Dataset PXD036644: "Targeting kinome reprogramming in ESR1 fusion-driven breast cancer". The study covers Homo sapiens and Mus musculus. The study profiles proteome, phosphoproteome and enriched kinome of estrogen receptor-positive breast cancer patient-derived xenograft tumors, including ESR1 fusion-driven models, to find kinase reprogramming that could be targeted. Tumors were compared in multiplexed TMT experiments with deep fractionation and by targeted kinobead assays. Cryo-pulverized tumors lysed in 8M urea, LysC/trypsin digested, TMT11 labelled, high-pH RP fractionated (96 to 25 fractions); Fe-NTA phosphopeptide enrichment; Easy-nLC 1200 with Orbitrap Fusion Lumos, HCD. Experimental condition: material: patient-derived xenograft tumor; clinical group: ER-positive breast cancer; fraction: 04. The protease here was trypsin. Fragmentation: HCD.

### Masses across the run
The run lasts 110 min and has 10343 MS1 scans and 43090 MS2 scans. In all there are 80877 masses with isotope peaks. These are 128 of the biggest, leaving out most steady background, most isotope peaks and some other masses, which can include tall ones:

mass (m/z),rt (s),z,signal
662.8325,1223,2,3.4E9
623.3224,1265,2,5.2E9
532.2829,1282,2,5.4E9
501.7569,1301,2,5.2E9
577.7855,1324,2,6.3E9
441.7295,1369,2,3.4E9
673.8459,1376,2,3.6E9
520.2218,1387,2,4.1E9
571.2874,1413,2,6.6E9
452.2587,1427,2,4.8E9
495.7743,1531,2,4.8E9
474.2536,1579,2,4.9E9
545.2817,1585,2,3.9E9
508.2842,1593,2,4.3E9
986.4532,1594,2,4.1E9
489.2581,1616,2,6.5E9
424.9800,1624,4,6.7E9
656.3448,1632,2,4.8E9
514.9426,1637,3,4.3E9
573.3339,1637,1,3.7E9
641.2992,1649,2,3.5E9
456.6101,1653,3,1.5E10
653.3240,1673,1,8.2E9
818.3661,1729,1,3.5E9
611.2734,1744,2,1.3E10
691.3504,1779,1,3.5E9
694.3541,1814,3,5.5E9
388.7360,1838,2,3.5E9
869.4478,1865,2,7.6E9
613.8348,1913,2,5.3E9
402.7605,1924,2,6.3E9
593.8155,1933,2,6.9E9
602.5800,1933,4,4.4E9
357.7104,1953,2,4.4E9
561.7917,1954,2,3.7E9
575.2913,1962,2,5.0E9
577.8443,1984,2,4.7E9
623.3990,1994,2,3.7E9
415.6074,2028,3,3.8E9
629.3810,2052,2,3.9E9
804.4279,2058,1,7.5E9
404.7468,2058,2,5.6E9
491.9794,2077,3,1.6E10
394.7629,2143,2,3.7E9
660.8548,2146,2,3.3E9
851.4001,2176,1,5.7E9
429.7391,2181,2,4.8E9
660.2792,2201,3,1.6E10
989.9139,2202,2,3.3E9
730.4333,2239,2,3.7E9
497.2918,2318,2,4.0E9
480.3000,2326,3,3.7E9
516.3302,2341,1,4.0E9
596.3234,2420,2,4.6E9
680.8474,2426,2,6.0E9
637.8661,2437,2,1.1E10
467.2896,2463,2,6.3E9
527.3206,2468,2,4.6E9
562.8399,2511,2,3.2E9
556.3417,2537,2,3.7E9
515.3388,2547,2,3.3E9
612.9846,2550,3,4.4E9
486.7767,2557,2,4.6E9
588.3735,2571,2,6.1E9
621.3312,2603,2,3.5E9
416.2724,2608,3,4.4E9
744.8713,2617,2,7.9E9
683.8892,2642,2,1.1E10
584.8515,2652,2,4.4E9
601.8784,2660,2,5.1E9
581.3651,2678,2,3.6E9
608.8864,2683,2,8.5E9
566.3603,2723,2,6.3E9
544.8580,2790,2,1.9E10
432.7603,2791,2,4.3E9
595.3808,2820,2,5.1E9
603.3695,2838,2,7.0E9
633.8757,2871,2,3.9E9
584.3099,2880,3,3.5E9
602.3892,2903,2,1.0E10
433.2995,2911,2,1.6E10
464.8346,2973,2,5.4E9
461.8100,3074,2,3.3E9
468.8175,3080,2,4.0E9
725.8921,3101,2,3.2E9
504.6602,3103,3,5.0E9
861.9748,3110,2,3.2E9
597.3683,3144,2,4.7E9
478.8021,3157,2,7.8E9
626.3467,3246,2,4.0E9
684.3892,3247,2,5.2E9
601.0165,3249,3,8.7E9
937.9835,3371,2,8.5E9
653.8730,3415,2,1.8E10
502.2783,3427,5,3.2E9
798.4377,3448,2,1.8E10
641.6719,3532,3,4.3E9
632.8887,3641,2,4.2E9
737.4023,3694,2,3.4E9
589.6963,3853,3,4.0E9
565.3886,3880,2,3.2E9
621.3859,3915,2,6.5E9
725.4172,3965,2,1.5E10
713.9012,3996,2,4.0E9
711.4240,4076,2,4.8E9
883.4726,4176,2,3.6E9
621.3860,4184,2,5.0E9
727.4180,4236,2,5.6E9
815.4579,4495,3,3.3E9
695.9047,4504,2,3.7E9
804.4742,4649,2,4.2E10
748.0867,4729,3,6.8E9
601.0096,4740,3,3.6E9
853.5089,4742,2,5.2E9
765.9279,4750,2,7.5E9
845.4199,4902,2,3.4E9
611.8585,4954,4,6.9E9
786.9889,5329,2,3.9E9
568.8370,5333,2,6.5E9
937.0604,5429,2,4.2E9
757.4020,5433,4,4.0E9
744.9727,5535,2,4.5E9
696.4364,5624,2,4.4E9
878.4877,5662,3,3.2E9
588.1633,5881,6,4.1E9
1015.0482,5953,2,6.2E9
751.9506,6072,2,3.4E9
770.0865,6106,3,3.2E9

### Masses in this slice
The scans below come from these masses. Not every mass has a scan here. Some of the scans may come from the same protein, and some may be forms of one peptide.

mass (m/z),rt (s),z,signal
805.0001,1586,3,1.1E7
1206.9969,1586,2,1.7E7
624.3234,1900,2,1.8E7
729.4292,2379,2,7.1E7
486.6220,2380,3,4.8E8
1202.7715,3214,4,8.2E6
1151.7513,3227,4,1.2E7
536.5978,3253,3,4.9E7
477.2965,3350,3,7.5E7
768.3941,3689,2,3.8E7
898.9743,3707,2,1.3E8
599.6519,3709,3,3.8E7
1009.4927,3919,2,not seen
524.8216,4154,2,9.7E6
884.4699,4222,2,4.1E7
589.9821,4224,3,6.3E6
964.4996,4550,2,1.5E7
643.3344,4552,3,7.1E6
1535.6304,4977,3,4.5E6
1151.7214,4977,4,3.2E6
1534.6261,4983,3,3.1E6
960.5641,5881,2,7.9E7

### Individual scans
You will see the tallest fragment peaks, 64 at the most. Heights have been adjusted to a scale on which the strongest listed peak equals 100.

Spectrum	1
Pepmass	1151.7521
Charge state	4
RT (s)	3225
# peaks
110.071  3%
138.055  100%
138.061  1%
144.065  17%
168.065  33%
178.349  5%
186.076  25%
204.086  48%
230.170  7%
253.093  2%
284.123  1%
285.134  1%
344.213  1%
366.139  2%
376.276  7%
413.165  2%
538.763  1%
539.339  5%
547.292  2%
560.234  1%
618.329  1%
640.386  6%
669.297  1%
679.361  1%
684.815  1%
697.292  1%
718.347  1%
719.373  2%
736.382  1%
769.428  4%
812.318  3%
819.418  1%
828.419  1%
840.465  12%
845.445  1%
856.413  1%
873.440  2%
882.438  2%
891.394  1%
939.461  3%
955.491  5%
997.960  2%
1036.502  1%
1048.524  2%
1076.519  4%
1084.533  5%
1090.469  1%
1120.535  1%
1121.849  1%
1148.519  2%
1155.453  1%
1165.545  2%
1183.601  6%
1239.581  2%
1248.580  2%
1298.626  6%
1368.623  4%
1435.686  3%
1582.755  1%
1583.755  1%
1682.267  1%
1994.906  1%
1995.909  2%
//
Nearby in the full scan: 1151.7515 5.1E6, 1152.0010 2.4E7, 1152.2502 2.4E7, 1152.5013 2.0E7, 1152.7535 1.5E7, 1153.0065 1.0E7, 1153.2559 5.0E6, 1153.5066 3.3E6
Peak assignments: no ion series assigned
Matches: none found

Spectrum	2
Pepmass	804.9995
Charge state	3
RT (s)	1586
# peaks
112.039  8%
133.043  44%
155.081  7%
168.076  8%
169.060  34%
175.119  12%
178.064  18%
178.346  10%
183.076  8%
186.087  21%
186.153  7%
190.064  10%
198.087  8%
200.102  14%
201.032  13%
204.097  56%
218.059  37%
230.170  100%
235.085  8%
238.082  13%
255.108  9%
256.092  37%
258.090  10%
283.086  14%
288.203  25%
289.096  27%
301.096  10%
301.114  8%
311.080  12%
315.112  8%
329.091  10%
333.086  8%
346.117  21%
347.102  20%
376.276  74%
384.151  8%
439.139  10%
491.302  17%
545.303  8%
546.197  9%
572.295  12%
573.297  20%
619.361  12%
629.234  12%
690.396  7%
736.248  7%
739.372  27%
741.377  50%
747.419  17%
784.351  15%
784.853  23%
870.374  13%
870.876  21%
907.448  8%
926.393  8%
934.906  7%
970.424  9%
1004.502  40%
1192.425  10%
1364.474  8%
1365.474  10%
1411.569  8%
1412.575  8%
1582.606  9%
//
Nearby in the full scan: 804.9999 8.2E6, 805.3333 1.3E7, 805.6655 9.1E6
Peak assignments: 376.276 is y1 +K[TMT6plex] | 491.302 is y2 +D | 619.361 is y3 +Q | 690.396 is y4 +A | 747.419 is y5 +G | 907.448 is y6 +C[Carbamidomethyl] | 1004.502 is y7 +P | 784.351 is y11(2+) | 870.374 is y13(2+) +GD | 347.102 is b3 +[Acetyl]-SGC[Carbamidomethyl] | 546.197 is b5 +QA | 572.295 is y8-NH3(2+) | 169.060 is b2-H2O | 329.091 is b3-H2O | 289.096 is internal C[Carbamidomethyl]GA | 301.114 is internal QGD | 315.112 is internal PC[Carbamidomethyl]G | 333.086 is internal GDC[Carbamidomethyl] | 346.117 is internal GC[Carbamidomethyl]Q | 629.234 is internal PC[Carbamidomethyl]GAQD | 133.043 is imm C(cam) | 230.170 is intact tag | 784.853 is y11(2+) 13C | 870.876 is y13(2+) 13C
Matches:
#1 [Acetyl]-SGC[Carbamidomethyl]QAQGDC[Carbamidomethyl]C[Carbamidomethyl]SRPC[Carbamidomethyl]GAQDK[TMT6plex] (very strong)

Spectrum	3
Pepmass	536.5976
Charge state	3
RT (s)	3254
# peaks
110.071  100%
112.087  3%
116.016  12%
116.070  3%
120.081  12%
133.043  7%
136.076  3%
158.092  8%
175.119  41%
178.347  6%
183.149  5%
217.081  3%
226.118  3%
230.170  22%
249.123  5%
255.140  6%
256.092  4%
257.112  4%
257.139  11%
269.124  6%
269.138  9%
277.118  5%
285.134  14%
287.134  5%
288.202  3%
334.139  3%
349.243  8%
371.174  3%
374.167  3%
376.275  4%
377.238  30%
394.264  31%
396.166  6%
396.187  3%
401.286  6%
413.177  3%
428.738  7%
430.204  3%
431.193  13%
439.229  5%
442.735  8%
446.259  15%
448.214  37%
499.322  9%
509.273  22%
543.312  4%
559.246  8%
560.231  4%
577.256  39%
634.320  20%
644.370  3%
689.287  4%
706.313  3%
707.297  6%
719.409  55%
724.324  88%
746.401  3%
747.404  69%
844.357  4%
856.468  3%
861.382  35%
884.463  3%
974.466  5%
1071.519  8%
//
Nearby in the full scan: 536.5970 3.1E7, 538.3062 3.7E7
Peak assignments: 175.119 is y1 +R | 448.214 is y4 +GSE | 577.256 is y5 +E | 724.324 is y6 +F | 861.382 is y7 +H | 431.193 is y7(2+) | 974.466 is y8 +L | 1071.519 is y9 +P | 377.238 is b1 +[TMT6plex]-F | 634.320 is b3 +C[Carbamidomethyl]P | 747.404 is b4 +L | 884.463 is b5 +H | 442.735 is b5(2+) | 158.092 is y1-NH3 | 287.134 is y2-NH3 | 374.167 is y3-NH3 | 430.204 is y4-H2O | 559.246 is y5-H2O | 560.231 is y5-NH3 | 706.313 is y6-H2O | 707.297 is y6-NH3 | 844.357 is y7-NH3 | 349.243 is a1 | 509.273 is a2 | 719.409 is a4 | 856.468 is a5 | 217.081 is internal SE | 249.123 is internal FE-CO | 257.139 is internal HF-CO | 277.118 is internal FE | 285.134 is internal HF | 334.139 is internal FEG | 371.174 is internal C[Carbamidomethyl]PL | 110.071 is imm H | 112.087 is imm R-NH3 | 120.081 is imm F | 133.043 is imm C(cam) | 230.170 is intact tag
Matches:
#1 [TMT6plex]-FC[Carbamidomethyl]PLHFEGSER (very strong)

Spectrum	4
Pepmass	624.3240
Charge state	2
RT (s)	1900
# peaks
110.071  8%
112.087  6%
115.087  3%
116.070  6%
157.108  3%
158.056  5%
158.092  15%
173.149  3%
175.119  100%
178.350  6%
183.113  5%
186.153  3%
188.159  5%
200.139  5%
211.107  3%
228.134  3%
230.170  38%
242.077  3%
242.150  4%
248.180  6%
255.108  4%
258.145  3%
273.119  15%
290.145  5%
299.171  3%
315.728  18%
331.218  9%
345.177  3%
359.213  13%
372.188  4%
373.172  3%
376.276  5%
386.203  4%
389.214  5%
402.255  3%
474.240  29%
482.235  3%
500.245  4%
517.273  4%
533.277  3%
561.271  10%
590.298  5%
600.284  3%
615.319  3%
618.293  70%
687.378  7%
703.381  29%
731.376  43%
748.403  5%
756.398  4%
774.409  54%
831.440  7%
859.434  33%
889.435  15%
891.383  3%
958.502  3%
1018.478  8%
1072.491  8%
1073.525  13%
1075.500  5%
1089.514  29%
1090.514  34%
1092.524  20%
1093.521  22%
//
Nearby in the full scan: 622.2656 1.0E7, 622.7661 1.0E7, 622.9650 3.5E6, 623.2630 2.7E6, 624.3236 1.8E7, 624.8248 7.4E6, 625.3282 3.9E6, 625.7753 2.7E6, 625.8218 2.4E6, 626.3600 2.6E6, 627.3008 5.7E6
Peak assignments: 175.119 is y1 +R | 290.145 is y2 +D | 389.214 is y3 +V | 517.273 is y4 +Q | 687.378 is y6 +GI | 774.409 is y7 +S | 889.435 is y8 +D | 359.213 is b1 +[TMT6plex]-E | 474.240 is b2 +D | 561.271 is b3 +S | 618.293 is b4 +G | 731.376 is b5 +I | 859.434 is b6 +Q | 958.502 is b7 +V | 1073.525 is b8 +D | 157.108 is y1-H2O | 158.092 is y1-NH3 | 273.119 is y2-NH3 | 372.188 is y3-NH3 | 500.245 is y4-NH3 | 756.398 is y7-H2O | 600.284 is b4-H2O | 331.218 is a1 | 533.277 is a3 | 590.298 is a4 | 703.381 is a5 | 831.440 is a6 | 615.319 is p-H2O(2+) | 200.139 is internal QV-CO | 228.134 is internal QV | 242.150 is internal IQ | 258.145 is internal SGI | 299.171 is internal GIQ | 373.172 is internal DSGI | 386.203 is internal SGIQ | 112.087 is imm R-NH3 | 230.170 is intact tag
Matches:
#1 [TMT6plex]-EDSGIQVDR (very strong)

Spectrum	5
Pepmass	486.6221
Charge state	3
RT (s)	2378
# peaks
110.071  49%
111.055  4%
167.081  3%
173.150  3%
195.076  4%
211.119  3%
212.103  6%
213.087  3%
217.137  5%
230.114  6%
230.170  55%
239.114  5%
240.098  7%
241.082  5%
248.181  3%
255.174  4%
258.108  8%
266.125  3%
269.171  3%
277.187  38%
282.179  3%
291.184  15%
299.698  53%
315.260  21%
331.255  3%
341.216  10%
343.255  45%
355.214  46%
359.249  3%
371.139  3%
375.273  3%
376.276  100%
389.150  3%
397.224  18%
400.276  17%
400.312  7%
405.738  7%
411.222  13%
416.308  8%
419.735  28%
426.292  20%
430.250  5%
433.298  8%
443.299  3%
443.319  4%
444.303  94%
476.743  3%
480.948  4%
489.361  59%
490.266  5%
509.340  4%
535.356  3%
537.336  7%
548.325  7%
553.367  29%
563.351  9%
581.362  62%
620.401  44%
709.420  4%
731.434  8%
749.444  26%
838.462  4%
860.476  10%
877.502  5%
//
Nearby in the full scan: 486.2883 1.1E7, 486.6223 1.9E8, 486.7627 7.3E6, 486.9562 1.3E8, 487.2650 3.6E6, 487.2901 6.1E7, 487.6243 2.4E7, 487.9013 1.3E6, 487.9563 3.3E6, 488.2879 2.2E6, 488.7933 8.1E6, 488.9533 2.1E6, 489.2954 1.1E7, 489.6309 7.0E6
Peak assignments: 376.276 is y1 +K[TMT6plex] | 489.361 is y2 +I | 620.401 is y3 +M | 749.444 is y4 +E | 877.502 is y5 +Q | 343.255 is b1 +[TMT6plex]-I | 444.303 is b2 +T | 581.362 is b3 +H | 291.184 is b3(2+) | 709.420 is b4 +Q | 355.214 is b4(2+) | 838.462 is b5 +E | 419.735 is b5(2+) | 359.249 is y1-NH3 | 731.434 is y4-H2O | 860.476 is y5-NH3 | 430.250 is y5-H2O(2+) | 426.292 is b2-H2O | 563.351 is b3-H2O | 282.179 is b3-H2O(2+) | 411.222 is b5-NH3(2+) | 476.743 is b6-NH3(2+) | 315.260 is a1 | 416.308 is a2 | 553.367 is a3 | 480.948 is p-NH3(3+) | 211.119 is internal TH-CO | 230.114 is internal QE-CO | 239.114 is internal TH | 240.098 is internal QE-H2O | 258.108 is internal QE | 266.125 is internal HQ | 371.139 is internal QEM-H2O | 389.150 is internal QEM | 110.071 is imm H | 230.170 is intact tag
Matches:
#1 [TMT6plex]-ITHQEMIK[TMT6plex] (very strong)

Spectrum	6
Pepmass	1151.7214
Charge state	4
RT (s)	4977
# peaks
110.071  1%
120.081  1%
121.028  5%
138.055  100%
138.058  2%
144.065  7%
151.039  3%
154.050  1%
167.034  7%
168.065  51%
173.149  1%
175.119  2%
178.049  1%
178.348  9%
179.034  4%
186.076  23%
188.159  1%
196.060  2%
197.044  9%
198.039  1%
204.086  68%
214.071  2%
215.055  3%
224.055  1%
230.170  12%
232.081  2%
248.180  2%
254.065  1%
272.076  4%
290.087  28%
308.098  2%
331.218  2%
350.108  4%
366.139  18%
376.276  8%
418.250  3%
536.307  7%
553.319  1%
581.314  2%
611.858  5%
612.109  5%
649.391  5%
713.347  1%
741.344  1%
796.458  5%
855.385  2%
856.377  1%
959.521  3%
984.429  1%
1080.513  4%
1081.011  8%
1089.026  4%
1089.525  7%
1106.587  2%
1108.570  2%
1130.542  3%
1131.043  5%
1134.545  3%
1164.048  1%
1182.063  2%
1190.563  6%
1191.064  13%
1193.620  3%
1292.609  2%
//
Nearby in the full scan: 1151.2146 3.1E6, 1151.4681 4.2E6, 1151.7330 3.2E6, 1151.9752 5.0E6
Peak assignments: 376.276 is y1 +K[TMT6plex] | 536.307 is y2 +C[Carbamidomethyl] | 649.391 is y3 +L | 796.458 is y4 +F | 959.521 is y5 +Y | 1106.587 is y6 +F | 1193.620 is y7 +S | 331.218 is b1 +[TMT6plex]-T | 418.250 is b2 +S | 581.314 is b3 +Y | 741.344 is b4 +C[Carbamidomethyl] | 855.385 is b5 +N | 984.429 is b6 +E | 553.319 is a3 | 713.347 is a4 | 138.055 is HexNAc fragment | 144.065 is HexNAc fragment | 168.065 is HexNAc-2H2O | 186.076 is HexNAc-H2O | 204.086 is HexNAc | 366.139 is HexHexNAc | 1089.026 is Y0(2+) | 1190.563 is Y1(2+) | 120.081 is imm F | 230.170 is intact tag | 1089.525 is Y0(2+) 13C | 1191.064 is Y1(2+) 13C
Matches:
#1 [TMT6plex]-TSYC[Carbamidomethyl]NESFYFLC[Carbamidomethyl]K[TMT6plex] plus an N-glycan near 2425 Da; its composition is open, taking the precursor as the M+2 isotope peak (strong)

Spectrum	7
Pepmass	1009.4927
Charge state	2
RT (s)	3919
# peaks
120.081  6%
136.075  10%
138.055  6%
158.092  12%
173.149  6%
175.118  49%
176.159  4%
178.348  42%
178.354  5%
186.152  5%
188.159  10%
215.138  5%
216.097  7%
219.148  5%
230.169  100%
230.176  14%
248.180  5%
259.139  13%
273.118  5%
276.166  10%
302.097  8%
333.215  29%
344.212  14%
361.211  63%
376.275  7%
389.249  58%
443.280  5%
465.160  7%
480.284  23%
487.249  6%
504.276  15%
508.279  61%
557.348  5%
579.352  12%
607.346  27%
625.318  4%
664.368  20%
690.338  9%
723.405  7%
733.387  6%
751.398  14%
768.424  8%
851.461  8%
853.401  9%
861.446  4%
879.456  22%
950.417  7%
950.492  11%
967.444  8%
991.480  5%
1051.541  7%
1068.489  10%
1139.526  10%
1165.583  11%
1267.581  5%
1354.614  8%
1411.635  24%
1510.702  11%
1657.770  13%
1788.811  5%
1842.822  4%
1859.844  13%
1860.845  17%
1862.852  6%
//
Peak assignments: 175.118 is y1 +R | 276.166 is y2 +T | 389.249 is y3 +L | 504.276 is y4 +D | 690.338 is y6 +GE | 853.401 is y7 +Y | 967.444 is y8 +N | 1068.489 is y9 +T | 1139.526 is y10 +A | 1267.581 is y11 +Q | 1354.614 is y12 +S | 1411.635 is y13 +G | 1510.702 is y14 +V | 1657.770 is y15 +F | 361.211 is b1 +[TMT6plex]-M | 508.279 is b2 +F | 607.346 is b3 +V | 664.368 is b4 +G | 751.398 is b5 +S | 879.456 is b6 +Q | 950.492 is b7 +A | 1051.541 is b8 +T | 1165.583 is b9 +N | 158.092 is y1-NH3 | 259.139 is y2-NH3 | 487.249 is y4-NH3 | 950.417 is y8-NH3 | 733.387 is b5-H2O | 861.446 is b6-H2O | 333.215 is a1 | 480.284 is a2 | 579.352 is a3 | 723.405 is a5 | 851.461 is a6 | 215.138 is internal LT | 216.097 is internal SQ | 273.118 is internal GSQ | 302.097 is internal GED | 465.160 is internal YGED | 120.081 is imm F | 136.075 is imm Y | 230.169 is intact tag
Matches:
#1 [TMT6plex]-MFVGSQATNYGEDLTR (very strong)

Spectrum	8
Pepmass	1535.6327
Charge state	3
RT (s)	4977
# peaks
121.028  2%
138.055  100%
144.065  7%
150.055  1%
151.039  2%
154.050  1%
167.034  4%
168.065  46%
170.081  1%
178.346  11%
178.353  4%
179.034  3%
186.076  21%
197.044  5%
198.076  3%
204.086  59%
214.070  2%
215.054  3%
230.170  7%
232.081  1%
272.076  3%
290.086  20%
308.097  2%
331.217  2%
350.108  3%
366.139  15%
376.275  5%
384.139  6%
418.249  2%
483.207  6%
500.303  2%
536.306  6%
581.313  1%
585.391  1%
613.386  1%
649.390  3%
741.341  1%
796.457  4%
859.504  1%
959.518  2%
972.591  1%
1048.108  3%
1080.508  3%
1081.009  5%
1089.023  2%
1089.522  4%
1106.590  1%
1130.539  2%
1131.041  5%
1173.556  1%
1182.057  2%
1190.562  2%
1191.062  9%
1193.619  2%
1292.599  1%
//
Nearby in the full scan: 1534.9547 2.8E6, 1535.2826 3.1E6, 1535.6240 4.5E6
Peak assignments: 376.275 is y1 +K[TMT6plex] | 536.306 is y2 +C[Carbamidomethyl] | 649.390 is y3 +L | 796.457 is y4 +F | 959.518 is y5 +Y | 1106.590 is y6 +F | 1193.619 is y7 +S | 331.217 is b1 +[TMT6plex]-T | 418.249 is b2 +S | 581.313 is b3 +Y | 741.341 is b4 +C[Carbamidomethyl] | 138.055 is HexNAc fragment | 144.065 is HexNAc fragment | 168.065 is HexNAc-2H2O | 186.076 is HexNAc-H2O | 204.086 is HexNAc | 366.139 is HexHexNAc | 1089.023 is Y0(2+) | 1190.562 is Y1(2+) | 230.170 is intact tag | 1089.522 is Y0(2+) 13C
Matches:
#1 [TMT6plex]-TSYC[Carbamidomethyl]NESFYFLC[Carbamidomethyl]K[TMT6plex] plus an N-glycan near 2426 Da; its composition is open, taking the precursor as the M+2 isotope peak (strong)

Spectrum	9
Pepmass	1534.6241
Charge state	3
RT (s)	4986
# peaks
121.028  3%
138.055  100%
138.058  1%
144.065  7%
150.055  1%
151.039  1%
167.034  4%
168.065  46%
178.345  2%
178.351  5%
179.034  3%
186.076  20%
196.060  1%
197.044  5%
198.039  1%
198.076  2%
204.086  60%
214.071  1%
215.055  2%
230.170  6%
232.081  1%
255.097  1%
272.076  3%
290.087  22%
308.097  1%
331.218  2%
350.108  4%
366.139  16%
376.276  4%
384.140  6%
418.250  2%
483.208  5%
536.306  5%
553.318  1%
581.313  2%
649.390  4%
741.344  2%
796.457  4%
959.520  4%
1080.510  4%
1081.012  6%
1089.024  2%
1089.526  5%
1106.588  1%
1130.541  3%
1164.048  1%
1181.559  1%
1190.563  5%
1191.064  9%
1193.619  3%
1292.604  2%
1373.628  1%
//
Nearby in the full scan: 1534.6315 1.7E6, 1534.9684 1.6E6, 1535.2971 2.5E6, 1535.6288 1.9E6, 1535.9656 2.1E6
Peak assignments: 376.276 is y1 +K[TMT6plex] | 536.306 is y2 +C[Carbamidomethyl] | 649.390 is y3 +L | 796.457 is y4 +F | 959.520 is y5 +Y | 1106.588 is y6 +F | 1193.619 is y7 +S | 331.218 is b1 +[TMT6plex]-T | 418.250 is b2 +S | 581.313 is b3 +Y | 741.344 is b4 +C[Carbamidomethyl] | 553.318 is a3 | 138.055 is HexNAc fragment | 144.065 is HexNAc fragment | 168.065 is HexNAc-2H2O | 186.076 is HexNAc-H2O | 204.086 is HexNAc | 366.139 is HexHexNAc | 1089.024 is Y0(2+) | 1190.563 is Y1(2+) | 230.170 is intact tag | 1089.526 is Y0(2+) 13C | 1191.064 is Y1(2+) 13C
Matches:
#1 [TMT6plex]-TSYC[Carbamidomethyl]NESFYFLC[Carbamidomethyl]K[TMT6plex] carrying about 2425 Da of N-glycan of unsettled composition (strong)

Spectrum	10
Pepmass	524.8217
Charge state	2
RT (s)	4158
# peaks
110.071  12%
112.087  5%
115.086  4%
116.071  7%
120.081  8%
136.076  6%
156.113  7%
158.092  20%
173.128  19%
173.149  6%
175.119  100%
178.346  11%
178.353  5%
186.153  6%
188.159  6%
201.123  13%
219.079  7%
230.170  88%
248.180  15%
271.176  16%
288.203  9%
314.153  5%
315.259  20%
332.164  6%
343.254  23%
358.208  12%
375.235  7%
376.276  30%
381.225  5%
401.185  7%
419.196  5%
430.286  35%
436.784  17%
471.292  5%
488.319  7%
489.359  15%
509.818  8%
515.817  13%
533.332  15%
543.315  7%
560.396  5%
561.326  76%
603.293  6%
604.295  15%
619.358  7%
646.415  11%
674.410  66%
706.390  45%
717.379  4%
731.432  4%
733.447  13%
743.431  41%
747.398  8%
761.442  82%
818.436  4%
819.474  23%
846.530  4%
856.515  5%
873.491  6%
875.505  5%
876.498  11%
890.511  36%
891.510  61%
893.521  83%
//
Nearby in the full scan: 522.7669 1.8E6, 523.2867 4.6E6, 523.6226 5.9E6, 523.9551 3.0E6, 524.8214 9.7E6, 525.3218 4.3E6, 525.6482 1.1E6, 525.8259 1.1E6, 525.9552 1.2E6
Peak assignments: 175.119 is y1 +R | 288.203 is y2 +I | 375.235 is y3 +S | 488.319 is y4 +L | 619.358 is y5 +M | 706.390 is y6 +S | 343.254 is b1 +[TMT6plex]-L | 430.286 is b2 +S | 561.326 is b3 +M | 674.410 is b4 +L | 761.442 is b5 +S | 158.092 is y1-NH3 | 271.176 is y2-NH3 | 358.208 is y3-NH3 | 471.292 is y4-NH3 | 543.315 is b3-H2O | 743.431 is b5-H2O | 856.515 is b6-H2O | 315.259 is a1 | 533.332 is a3 | 646.415 is a4 | 733.447 is a5 | 515.817 is p-H2O(2+) | 173.128 is internal LS-CO | 201.123 is internal LS | 219.079 is internal SM | 314.153 is internal SML-H2O | 332.164 is internal SML | 419.196 is internal SMLS | 112.087 is imm R-NH3 | 230.170 is intact tag
Matches:
#1 [TMT6plex]-LSMLSIR (moderate)
#2 [TMT6plex]-LSMLSLR (very weak)

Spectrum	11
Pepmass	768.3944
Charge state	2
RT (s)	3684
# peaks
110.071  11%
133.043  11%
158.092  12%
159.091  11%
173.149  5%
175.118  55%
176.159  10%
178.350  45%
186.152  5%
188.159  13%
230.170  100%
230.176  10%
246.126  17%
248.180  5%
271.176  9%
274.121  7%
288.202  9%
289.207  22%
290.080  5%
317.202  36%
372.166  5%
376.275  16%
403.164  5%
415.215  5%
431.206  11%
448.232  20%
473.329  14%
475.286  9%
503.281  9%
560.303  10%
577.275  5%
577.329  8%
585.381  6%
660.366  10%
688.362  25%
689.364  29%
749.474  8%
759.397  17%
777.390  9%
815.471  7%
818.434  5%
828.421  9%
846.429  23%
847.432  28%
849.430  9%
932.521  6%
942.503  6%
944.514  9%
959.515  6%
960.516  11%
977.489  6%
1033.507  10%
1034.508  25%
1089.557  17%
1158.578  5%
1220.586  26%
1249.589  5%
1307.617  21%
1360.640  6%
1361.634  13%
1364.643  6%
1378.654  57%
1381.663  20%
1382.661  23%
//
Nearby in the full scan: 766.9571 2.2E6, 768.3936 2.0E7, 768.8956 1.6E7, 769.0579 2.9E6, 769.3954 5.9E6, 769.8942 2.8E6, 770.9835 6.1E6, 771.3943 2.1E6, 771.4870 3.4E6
Peak assignments: 175.118 is y1 +R | 288.202 is y2 +L | 448.232 is y3 +C[Carbamidomethyl] | 577.275 is y4 +E | 777.390 is y6 +SL | 1033.507 is y9 +GQA | 317.202 is b1 +[TMT6plex]-S | 503.281 is b2 +W | 560.303 is b3 +G | 688.362 is b4 +Q | 759.397 is b5 +A | 846.429 is b6 +S | 959.515 is b7 +L | 158.092 is y1-NH3 | 271.176 is y2-NH3 | 431.206 is y3-NH3 | 828.421 is b6-H2O | 289.207 is a1 | 475.286 is a2 | 660.366 is a4 | 818.434 is a6 | 372.166 is internal WGQ | 403.164 is internal LEC[Carbamidomethyl] | 133.043 is imm C(cam) | 159.091 is imm W | 230.170 is intact tag
Matches:
#1 [TMT6plex]-SWGQASLEC[Carbamidomethyl]LR (very strong)

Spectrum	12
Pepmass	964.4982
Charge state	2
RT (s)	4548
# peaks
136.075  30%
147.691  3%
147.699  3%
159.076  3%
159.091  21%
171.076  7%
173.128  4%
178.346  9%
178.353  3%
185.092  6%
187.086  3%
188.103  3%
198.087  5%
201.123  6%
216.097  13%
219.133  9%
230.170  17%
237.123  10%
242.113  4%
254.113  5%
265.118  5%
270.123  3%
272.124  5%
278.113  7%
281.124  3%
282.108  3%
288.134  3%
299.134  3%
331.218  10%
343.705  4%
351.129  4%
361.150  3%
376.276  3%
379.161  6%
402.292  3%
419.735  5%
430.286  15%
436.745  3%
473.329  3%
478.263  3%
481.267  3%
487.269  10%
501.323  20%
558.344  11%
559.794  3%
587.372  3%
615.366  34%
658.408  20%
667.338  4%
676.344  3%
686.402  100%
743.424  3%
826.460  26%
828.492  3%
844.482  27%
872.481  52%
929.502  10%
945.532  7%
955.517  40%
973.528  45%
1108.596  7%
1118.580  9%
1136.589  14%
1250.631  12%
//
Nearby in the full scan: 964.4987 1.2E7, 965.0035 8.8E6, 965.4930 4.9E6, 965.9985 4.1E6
Peak assignments: 219.133 is y2 +TV | 331.218 is b1 +[TMT6plex]-T | 430.286 is b2 +V | 501.323 is b3 +A | 558.344 is b4 +G | 615.366 is b5 +G | 686.402 is b6 +A | 872.481 is b7 +W | 973.528 is b8 +T | 1136.589 is b9 +Y | 1250.631 is b10 +N | 201.123 is y2-H2O | 955.517 is b8-H2O | 1118.580 is b9-H2O | 402.292 is a2 | 473.329 is a3 | 587.372 is a5 | 658.408 is a6 | 844.482 is a7 | 945.532 is a8 | 1108.596 is a9 | 159.076 is internal SA | 188.103 is internal NT-CO | 198.087 is internal NT-H2O | 216.097 is internal NT | 237.123 is internal TY-CO | 265.118 is internal TY | 270.123 is internal WT-H2O | 278.113 is internal YN | 288.134 is internal WT | 361.150 is internal TYN-H2O | 379.161 is internal TYN | 136.075 is imm Y | 159.091 is imm W | 230.170 is intact tag
Matches:
#1 [TMT6plex]-TVAGGAWTYNTTSAVTV (very strong)

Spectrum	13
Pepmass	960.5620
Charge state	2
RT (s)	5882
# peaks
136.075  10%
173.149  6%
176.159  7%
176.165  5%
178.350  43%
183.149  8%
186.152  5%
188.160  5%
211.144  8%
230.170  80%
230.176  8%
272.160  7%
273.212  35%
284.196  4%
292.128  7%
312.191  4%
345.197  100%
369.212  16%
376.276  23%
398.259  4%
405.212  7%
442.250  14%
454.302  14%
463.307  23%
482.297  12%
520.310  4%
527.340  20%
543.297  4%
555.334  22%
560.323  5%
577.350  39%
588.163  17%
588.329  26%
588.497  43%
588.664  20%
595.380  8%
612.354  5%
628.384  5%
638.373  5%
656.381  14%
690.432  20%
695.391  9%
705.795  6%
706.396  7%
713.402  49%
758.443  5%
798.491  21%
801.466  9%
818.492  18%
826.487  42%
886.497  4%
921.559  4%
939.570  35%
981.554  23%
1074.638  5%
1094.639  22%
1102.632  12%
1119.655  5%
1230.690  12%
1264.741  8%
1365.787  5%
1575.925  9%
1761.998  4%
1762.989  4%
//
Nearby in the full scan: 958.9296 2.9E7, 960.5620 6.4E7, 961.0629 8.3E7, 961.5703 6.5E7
Peak assignments: 376.276 is y1 +K[TMT6plex] | 463.307 is y2 +S | 577.350 is y3 +N | 690.432 is y4 +I | 818.492 is y5 +Q | 981.554 is y6 +Y | 1094.639 is y7 +L | 1264.741 is y9 +GI | 1365.787 is y10 +T | 1575.925 is y12 +PL | 345.197 is b1 +[TMT6plex]-D | 442.250 is b2 +P | 555.334 is b3 +L | 656.381 is b4 +T | 713.402 is b5 +G | 826.487 is b6 +I | 939.570 is b7 +L | 1102.632 is b8 +Y | 1230.690 is b9 +Q | 560.323 is y3-NH3 | 801.466 is y5-NH3 | 638.373 is b4-H2O | 695.391 is b5-H2O | 921.559 is b7-H2O | 527.340 is a3 | 628.384 is a4 | 798.491 is a6 | 1074.638 is a8 | 183.149 is internal PL-CO | 211.144 is internal PL | 272.160 is internal LTG | 284.196 is internal GIL | 292.128 is internal YQ | 312.191 is internal PLT | 369.212 is internal PLTG | 405.212 is internal LYQ | 482.297 is internal PLTGI | 595.380 is internal PLTGIL | 136.075 is imm Y | 230.170 is intact tag
Matches:
#1 [TMT6plex]-DPLTGILYQINSK[TMT6plex] (very strong)

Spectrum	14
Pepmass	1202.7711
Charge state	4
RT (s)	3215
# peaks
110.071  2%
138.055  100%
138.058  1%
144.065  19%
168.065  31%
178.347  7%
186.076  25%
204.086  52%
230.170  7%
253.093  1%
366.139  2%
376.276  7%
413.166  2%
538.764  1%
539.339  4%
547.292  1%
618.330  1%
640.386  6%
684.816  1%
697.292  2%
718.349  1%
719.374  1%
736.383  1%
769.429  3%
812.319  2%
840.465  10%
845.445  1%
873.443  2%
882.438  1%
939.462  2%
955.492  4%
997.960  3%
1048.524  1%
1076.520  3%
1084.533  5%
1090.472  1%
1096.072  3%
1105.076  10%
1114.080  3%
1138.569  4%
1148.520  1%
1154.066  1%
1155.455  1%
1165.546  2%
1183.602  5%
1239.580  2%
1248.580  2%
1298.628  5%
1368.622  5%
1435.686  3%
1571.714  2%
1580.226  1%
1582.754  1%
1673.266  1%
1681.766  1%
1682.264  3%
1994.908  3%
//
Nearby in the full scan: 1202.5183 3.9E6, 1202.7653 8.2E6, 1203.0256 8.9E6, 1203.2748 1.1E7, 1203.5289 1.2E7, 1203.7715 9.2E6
Peak assignments: 376.276 is y1 +K[TMT6plex] | 539.339 is y2 +Y | 640.386 is y3 +T | 769.429 is y4 +E | 840.465 is y5 +A | 955.492 is y6 +D | 1084.533 is y7 +E | 1183.602 is y8 +V | 1298.628 is y9 +D | 1435.686 is y10 +H | 718.349 is y10(2+) | 1582.754 is y11 +F | 1994.908 is y15 | 997.960 is y15(2+) | 736.383 is b5 | 873.443 is b6 +H | 1165.546 is b8 +YE | 1148.520 is b8-NH3 | 845.445 is a6 | 138.055 is HexNAc fragment | 144.065 is HexNAc fragment | 168.065 is HexNAc-2H2O | 186.076 is HexNAc-H2O | 204.086 is HexNAc | 366.139 is HexHexNAc | 1580.226 is Y0(2+) | 1681.766 is Y1(2+) | 253.093 is internal HD | 413.166 is internal EPGE | 697.292 is internal PGEEFH | 110.071 is imm H | 230.170 is intact tag | 1682.264 is Y1(2+) 13C
Matches:
#1 [TMT6plex]-NATYGHYEPGEEFHDVEDAETYK[TMT6plex] plus an N-glycan near 1648 Da; its composition is open, taking the precursor as the M+1 isotope peak (strong)

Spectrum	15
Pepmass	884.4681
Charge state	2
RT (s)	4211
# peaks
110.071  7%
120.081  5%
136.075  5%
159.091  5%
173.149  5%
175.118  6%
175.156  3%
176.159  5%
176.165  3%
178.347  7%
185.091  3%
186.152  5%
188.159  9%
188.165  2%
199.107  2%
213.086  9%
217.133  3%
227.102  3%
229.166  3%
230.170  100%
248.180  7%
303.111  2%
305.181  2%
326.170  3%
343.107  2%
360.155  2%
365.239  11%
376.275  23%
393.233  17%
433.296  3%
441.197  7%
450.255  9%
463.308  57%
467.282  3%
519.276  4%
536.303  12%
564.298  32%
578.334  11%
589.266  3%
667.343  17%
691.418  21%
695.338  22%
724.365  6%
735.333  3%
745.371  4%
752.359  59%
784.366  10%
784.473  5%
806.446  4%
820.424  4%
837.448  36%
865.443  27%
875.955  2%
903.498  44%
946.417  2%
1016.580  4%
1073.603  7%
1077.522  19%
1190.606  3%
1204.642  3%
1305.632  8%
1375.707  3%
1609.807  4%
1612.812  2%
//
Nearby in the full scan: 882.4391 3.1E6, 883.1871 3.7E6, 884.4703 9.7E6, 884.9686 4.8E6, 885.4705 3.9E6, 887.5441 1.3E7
Peak assignments: 376.275 is y1 +K[TMT6plex] | 463.308 is y2 +S | 578.334 is y3 +D | 691.418 is y4 +I | 806.446 is y5 +D | 903.498 is y6 +P | 1016.580 is y7 +L | 1073.603 is y8 +G | 1204.642 is y9 +M | 1375.707 is y11 +GN | 393.233 is b1 +[TMT6plex]-Y | 450.255 is b2 +G | 564.298 is b3 +N | 695.338 is b4 +M | 752.359 is b5 +G | 865.443 is b6 +L | 1077.522 is b8 +PD | 1190.606 is b9 +I | 1305.632 is b10 +D | 735.333 is b5-NH3 | 365.239 is a1 | 536.303 is a3 | 667.343 is a4 | 724.365 is a5 | 837.448 is a6 | 875.955 is p-NH3(2+) | 185.091 is internal PD-CO | 213.086 is internal PD | 303.111 is internal GNM | 326.170 is internal LPD | 441.197 is internal PDID | 136.075 is imm Y | 230.170 is intact tag
Matches:
#1 [TMT6plex]-YGNMGLPDIDSK[TMT6plex] (very strong)

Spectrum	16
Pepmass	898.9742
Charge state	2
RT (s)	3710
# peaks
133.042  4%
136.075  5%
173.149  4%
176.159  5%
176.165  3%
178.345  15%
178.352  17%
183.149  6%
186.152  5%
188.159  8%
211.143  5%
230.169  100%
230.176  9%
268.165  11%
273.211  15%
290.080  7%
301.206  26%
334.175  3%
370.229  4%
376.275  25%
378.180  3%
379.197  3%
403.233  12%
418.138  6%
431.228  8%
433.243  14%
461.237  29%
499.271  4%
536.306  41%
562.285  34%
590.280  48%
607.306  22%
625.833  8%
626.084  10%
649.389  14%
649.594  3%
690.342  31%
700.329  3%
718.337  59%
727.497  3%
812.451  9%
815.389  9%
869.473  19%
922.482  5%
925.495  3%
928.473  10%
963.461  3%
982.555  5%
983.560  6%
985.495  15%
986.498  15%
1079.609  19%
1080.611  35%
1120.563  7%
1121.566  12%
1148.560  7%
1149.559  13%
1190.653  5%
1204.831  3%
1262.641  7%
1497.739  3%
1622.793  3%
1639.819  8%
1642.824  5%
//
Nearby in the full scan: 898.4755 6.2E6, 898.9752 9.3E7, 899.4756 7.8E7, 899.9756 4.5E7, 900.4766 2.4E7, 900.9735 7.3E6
Peak assignments: 376.275 is y1 +K[TMT6plex] | 536.306 is y2 +C[Carbamidomethyl] | 649.389 is y3 +I | 812.451 is y4 +Y | 869.473 is y5 +G | 982.555 is y6 +L | 1079.609 is y7 +P | 301.206 is b1 +[TMT6plex]-A | 461.237 is b2 +C[Carbamidomethyl] | 590.280 is b3 +E | 718.337 is b4 +Q | 815.389 is b5 +P | 928.473 is b6 +L | 985.495 is b7 +G | 1148.560 is b8 +Y | 700.329 is b4-H2O | 273.211 is a1 | 433.243 is a2 | 562.285 is a3 | 690.342 is a4 | 1120.563 is a8 | 183.149 is internal PL-CO | 211.143 is internal PL | 268.165 is internal PLG | 290.080 is internal C[Carbamidomethyl]E | 334.175 is internal LGY | 418.138 is internal C[Carbamidomethyl]EQ | 431.228 is internal PLGY | 133.042 is imm C(cam) | 136.075 is imm Y | 230.169 is intact tag | 983.560 is y6 13C | 986.498 is b7 13C
Matches:
#1 [TMT6plex]-AC[Carbamidomethyl]EQPLGYIC[Carbamidomethyl]K[TMT6plex] (very strong)

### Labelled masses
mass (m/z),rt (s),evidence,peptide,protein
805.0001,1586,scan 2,[Acetyl]-SGC[Carbamidomethyl]QAQGDC[Carbamidomethyl]C[Carbamidomethyl]SRPC[Carbamidomethyl]GAQDK[TMT6plex],Apip
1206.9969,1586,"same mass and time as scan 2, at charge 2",[Acetyl]-SGC[Carbamidomethyl]QAQGDC[Carbamidomethyl]C[Carbamidomethyl]SRPC[Carbamidomethyl]GAQDK[TMT6plex],Apip
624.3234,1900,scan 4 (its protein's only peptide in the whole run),[TMT6plex]-EDSGIQVDR,TUBGCP5 (rests on one peptide)
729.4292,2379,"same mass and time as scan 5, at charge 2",[TMT6plex]-ITHQEMIK[TMT6plex],Apip
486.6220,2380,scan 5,[TMT6plex]-ITHQEMIK[TMT6plex],Apip
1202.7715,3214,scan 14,"[TMT6plex]-NATYGHYEPGEEFHDVEDAETYK[TMT6plex] with an N-glycan of about 1648 Da, composition not settled, taking the precursor as the M+1 isotope peak",Rcn3
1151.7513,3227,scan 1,unlabelled,-
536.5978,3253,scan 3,[TMT6plex]-FC[Carbamidomethyl]PLHFEGSER,Mrc1
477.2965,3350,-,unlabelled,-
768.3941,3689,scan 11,[TMT6plex]-SWGQASLEC[Carbamidomethyl]LR,Mrc1
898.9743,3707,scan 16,[TMT6plex]-AC[Carbamidomethyl]EQPLGYIC[Carbamidomethyl]K[TMT6plex],Mrc1
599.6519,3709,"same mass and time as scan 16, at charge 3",[TMT6plex]-AC[Carbamidomethyl]EQPLGYIC[Carbamidomethyl]K[TMT6plex],Mrc1
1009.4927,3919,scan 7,[TMT6plex]-MFVGSQATNYGEDLTR,Rcn3
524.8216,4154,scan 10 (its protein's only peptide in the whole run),[TMT6plex]-LSMLSIR (I or L uncertain),SHOC2 (rests on one peptide)
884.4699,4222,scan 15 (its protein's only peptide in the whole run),[TMT6plex]-YGNMGLPDIDSK[TMT6plex],Unc93b1 (rests on one peptide)
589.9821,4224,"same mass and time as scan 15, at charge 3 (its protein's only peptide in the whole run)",[TMT6plex]-YGNMGLPDIDSK[TMT6plex],Unc93b1 (rests on one peptide)
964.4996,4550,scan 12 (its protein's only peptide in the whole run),[TMT6plex]-TVAGGAWTYNTTSAVTV,RPL37A (rests on one peptide)
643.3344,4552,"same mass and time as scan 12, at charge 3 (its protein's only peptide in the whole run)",[TMT6plex]-TVAGGAWTYNTTSAVTV,RPL37A (rests on one peptide)
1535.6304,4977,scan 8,"[TMT6plex]-TSYC[Carbamidomethyl]NESFYFLC[Carbamidomethyl]K[TMT6plex] plus an N-glycan near 2426 Da; its composition is open, taking the precursor as the M+2 isotope peak",Mrc1
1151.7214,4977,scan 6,"[TMT6plex]-TSYC[Carbamidomethyl]NESFYFLC[Carbamidomethyl]K[TMT6plex], glycosylated (about 2425 Da of glycan, composition uncertain), taking the precursor as the M+2 isotope peak",Mrc1
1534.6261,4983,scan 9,[TMT6plex]-TSYC[Carbamidomethyl]NESFYFLC[Carbamidomethyl]K[TMT6plex] carrying about 2425 Da of N-glycan of unsettled composition,Mrc1
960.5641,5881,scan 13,[TMT6plex]-DPLTGILYQINSK[TMT6plex],Mrc1

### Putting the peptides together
- Scans 2 and 5: 2 peptides of Methylthioribulose-1-phosphate dehydratase (Apip, Q9WVQ5, Mus musculus). These scans cover residues 2-20 and 134-141 of its 241 residues.
- Scans 3, 6, 8, 9, 11, 13 and 16: 5 peptides of Macrophage mannose receptor 1 (Mrc1, Q61830, Mus musculus). These scans cover residues 208-218, 223-235, 477-487, 1200-1212 and 1254-1264 of its 1456 residues.
- Scans 7 and 14: 2 peptides of Reticulocalbin-3 (Rcn3, Q8BH97, Mus musculus). These scans cover residues 140-162 and 308-323 of its 328 residues.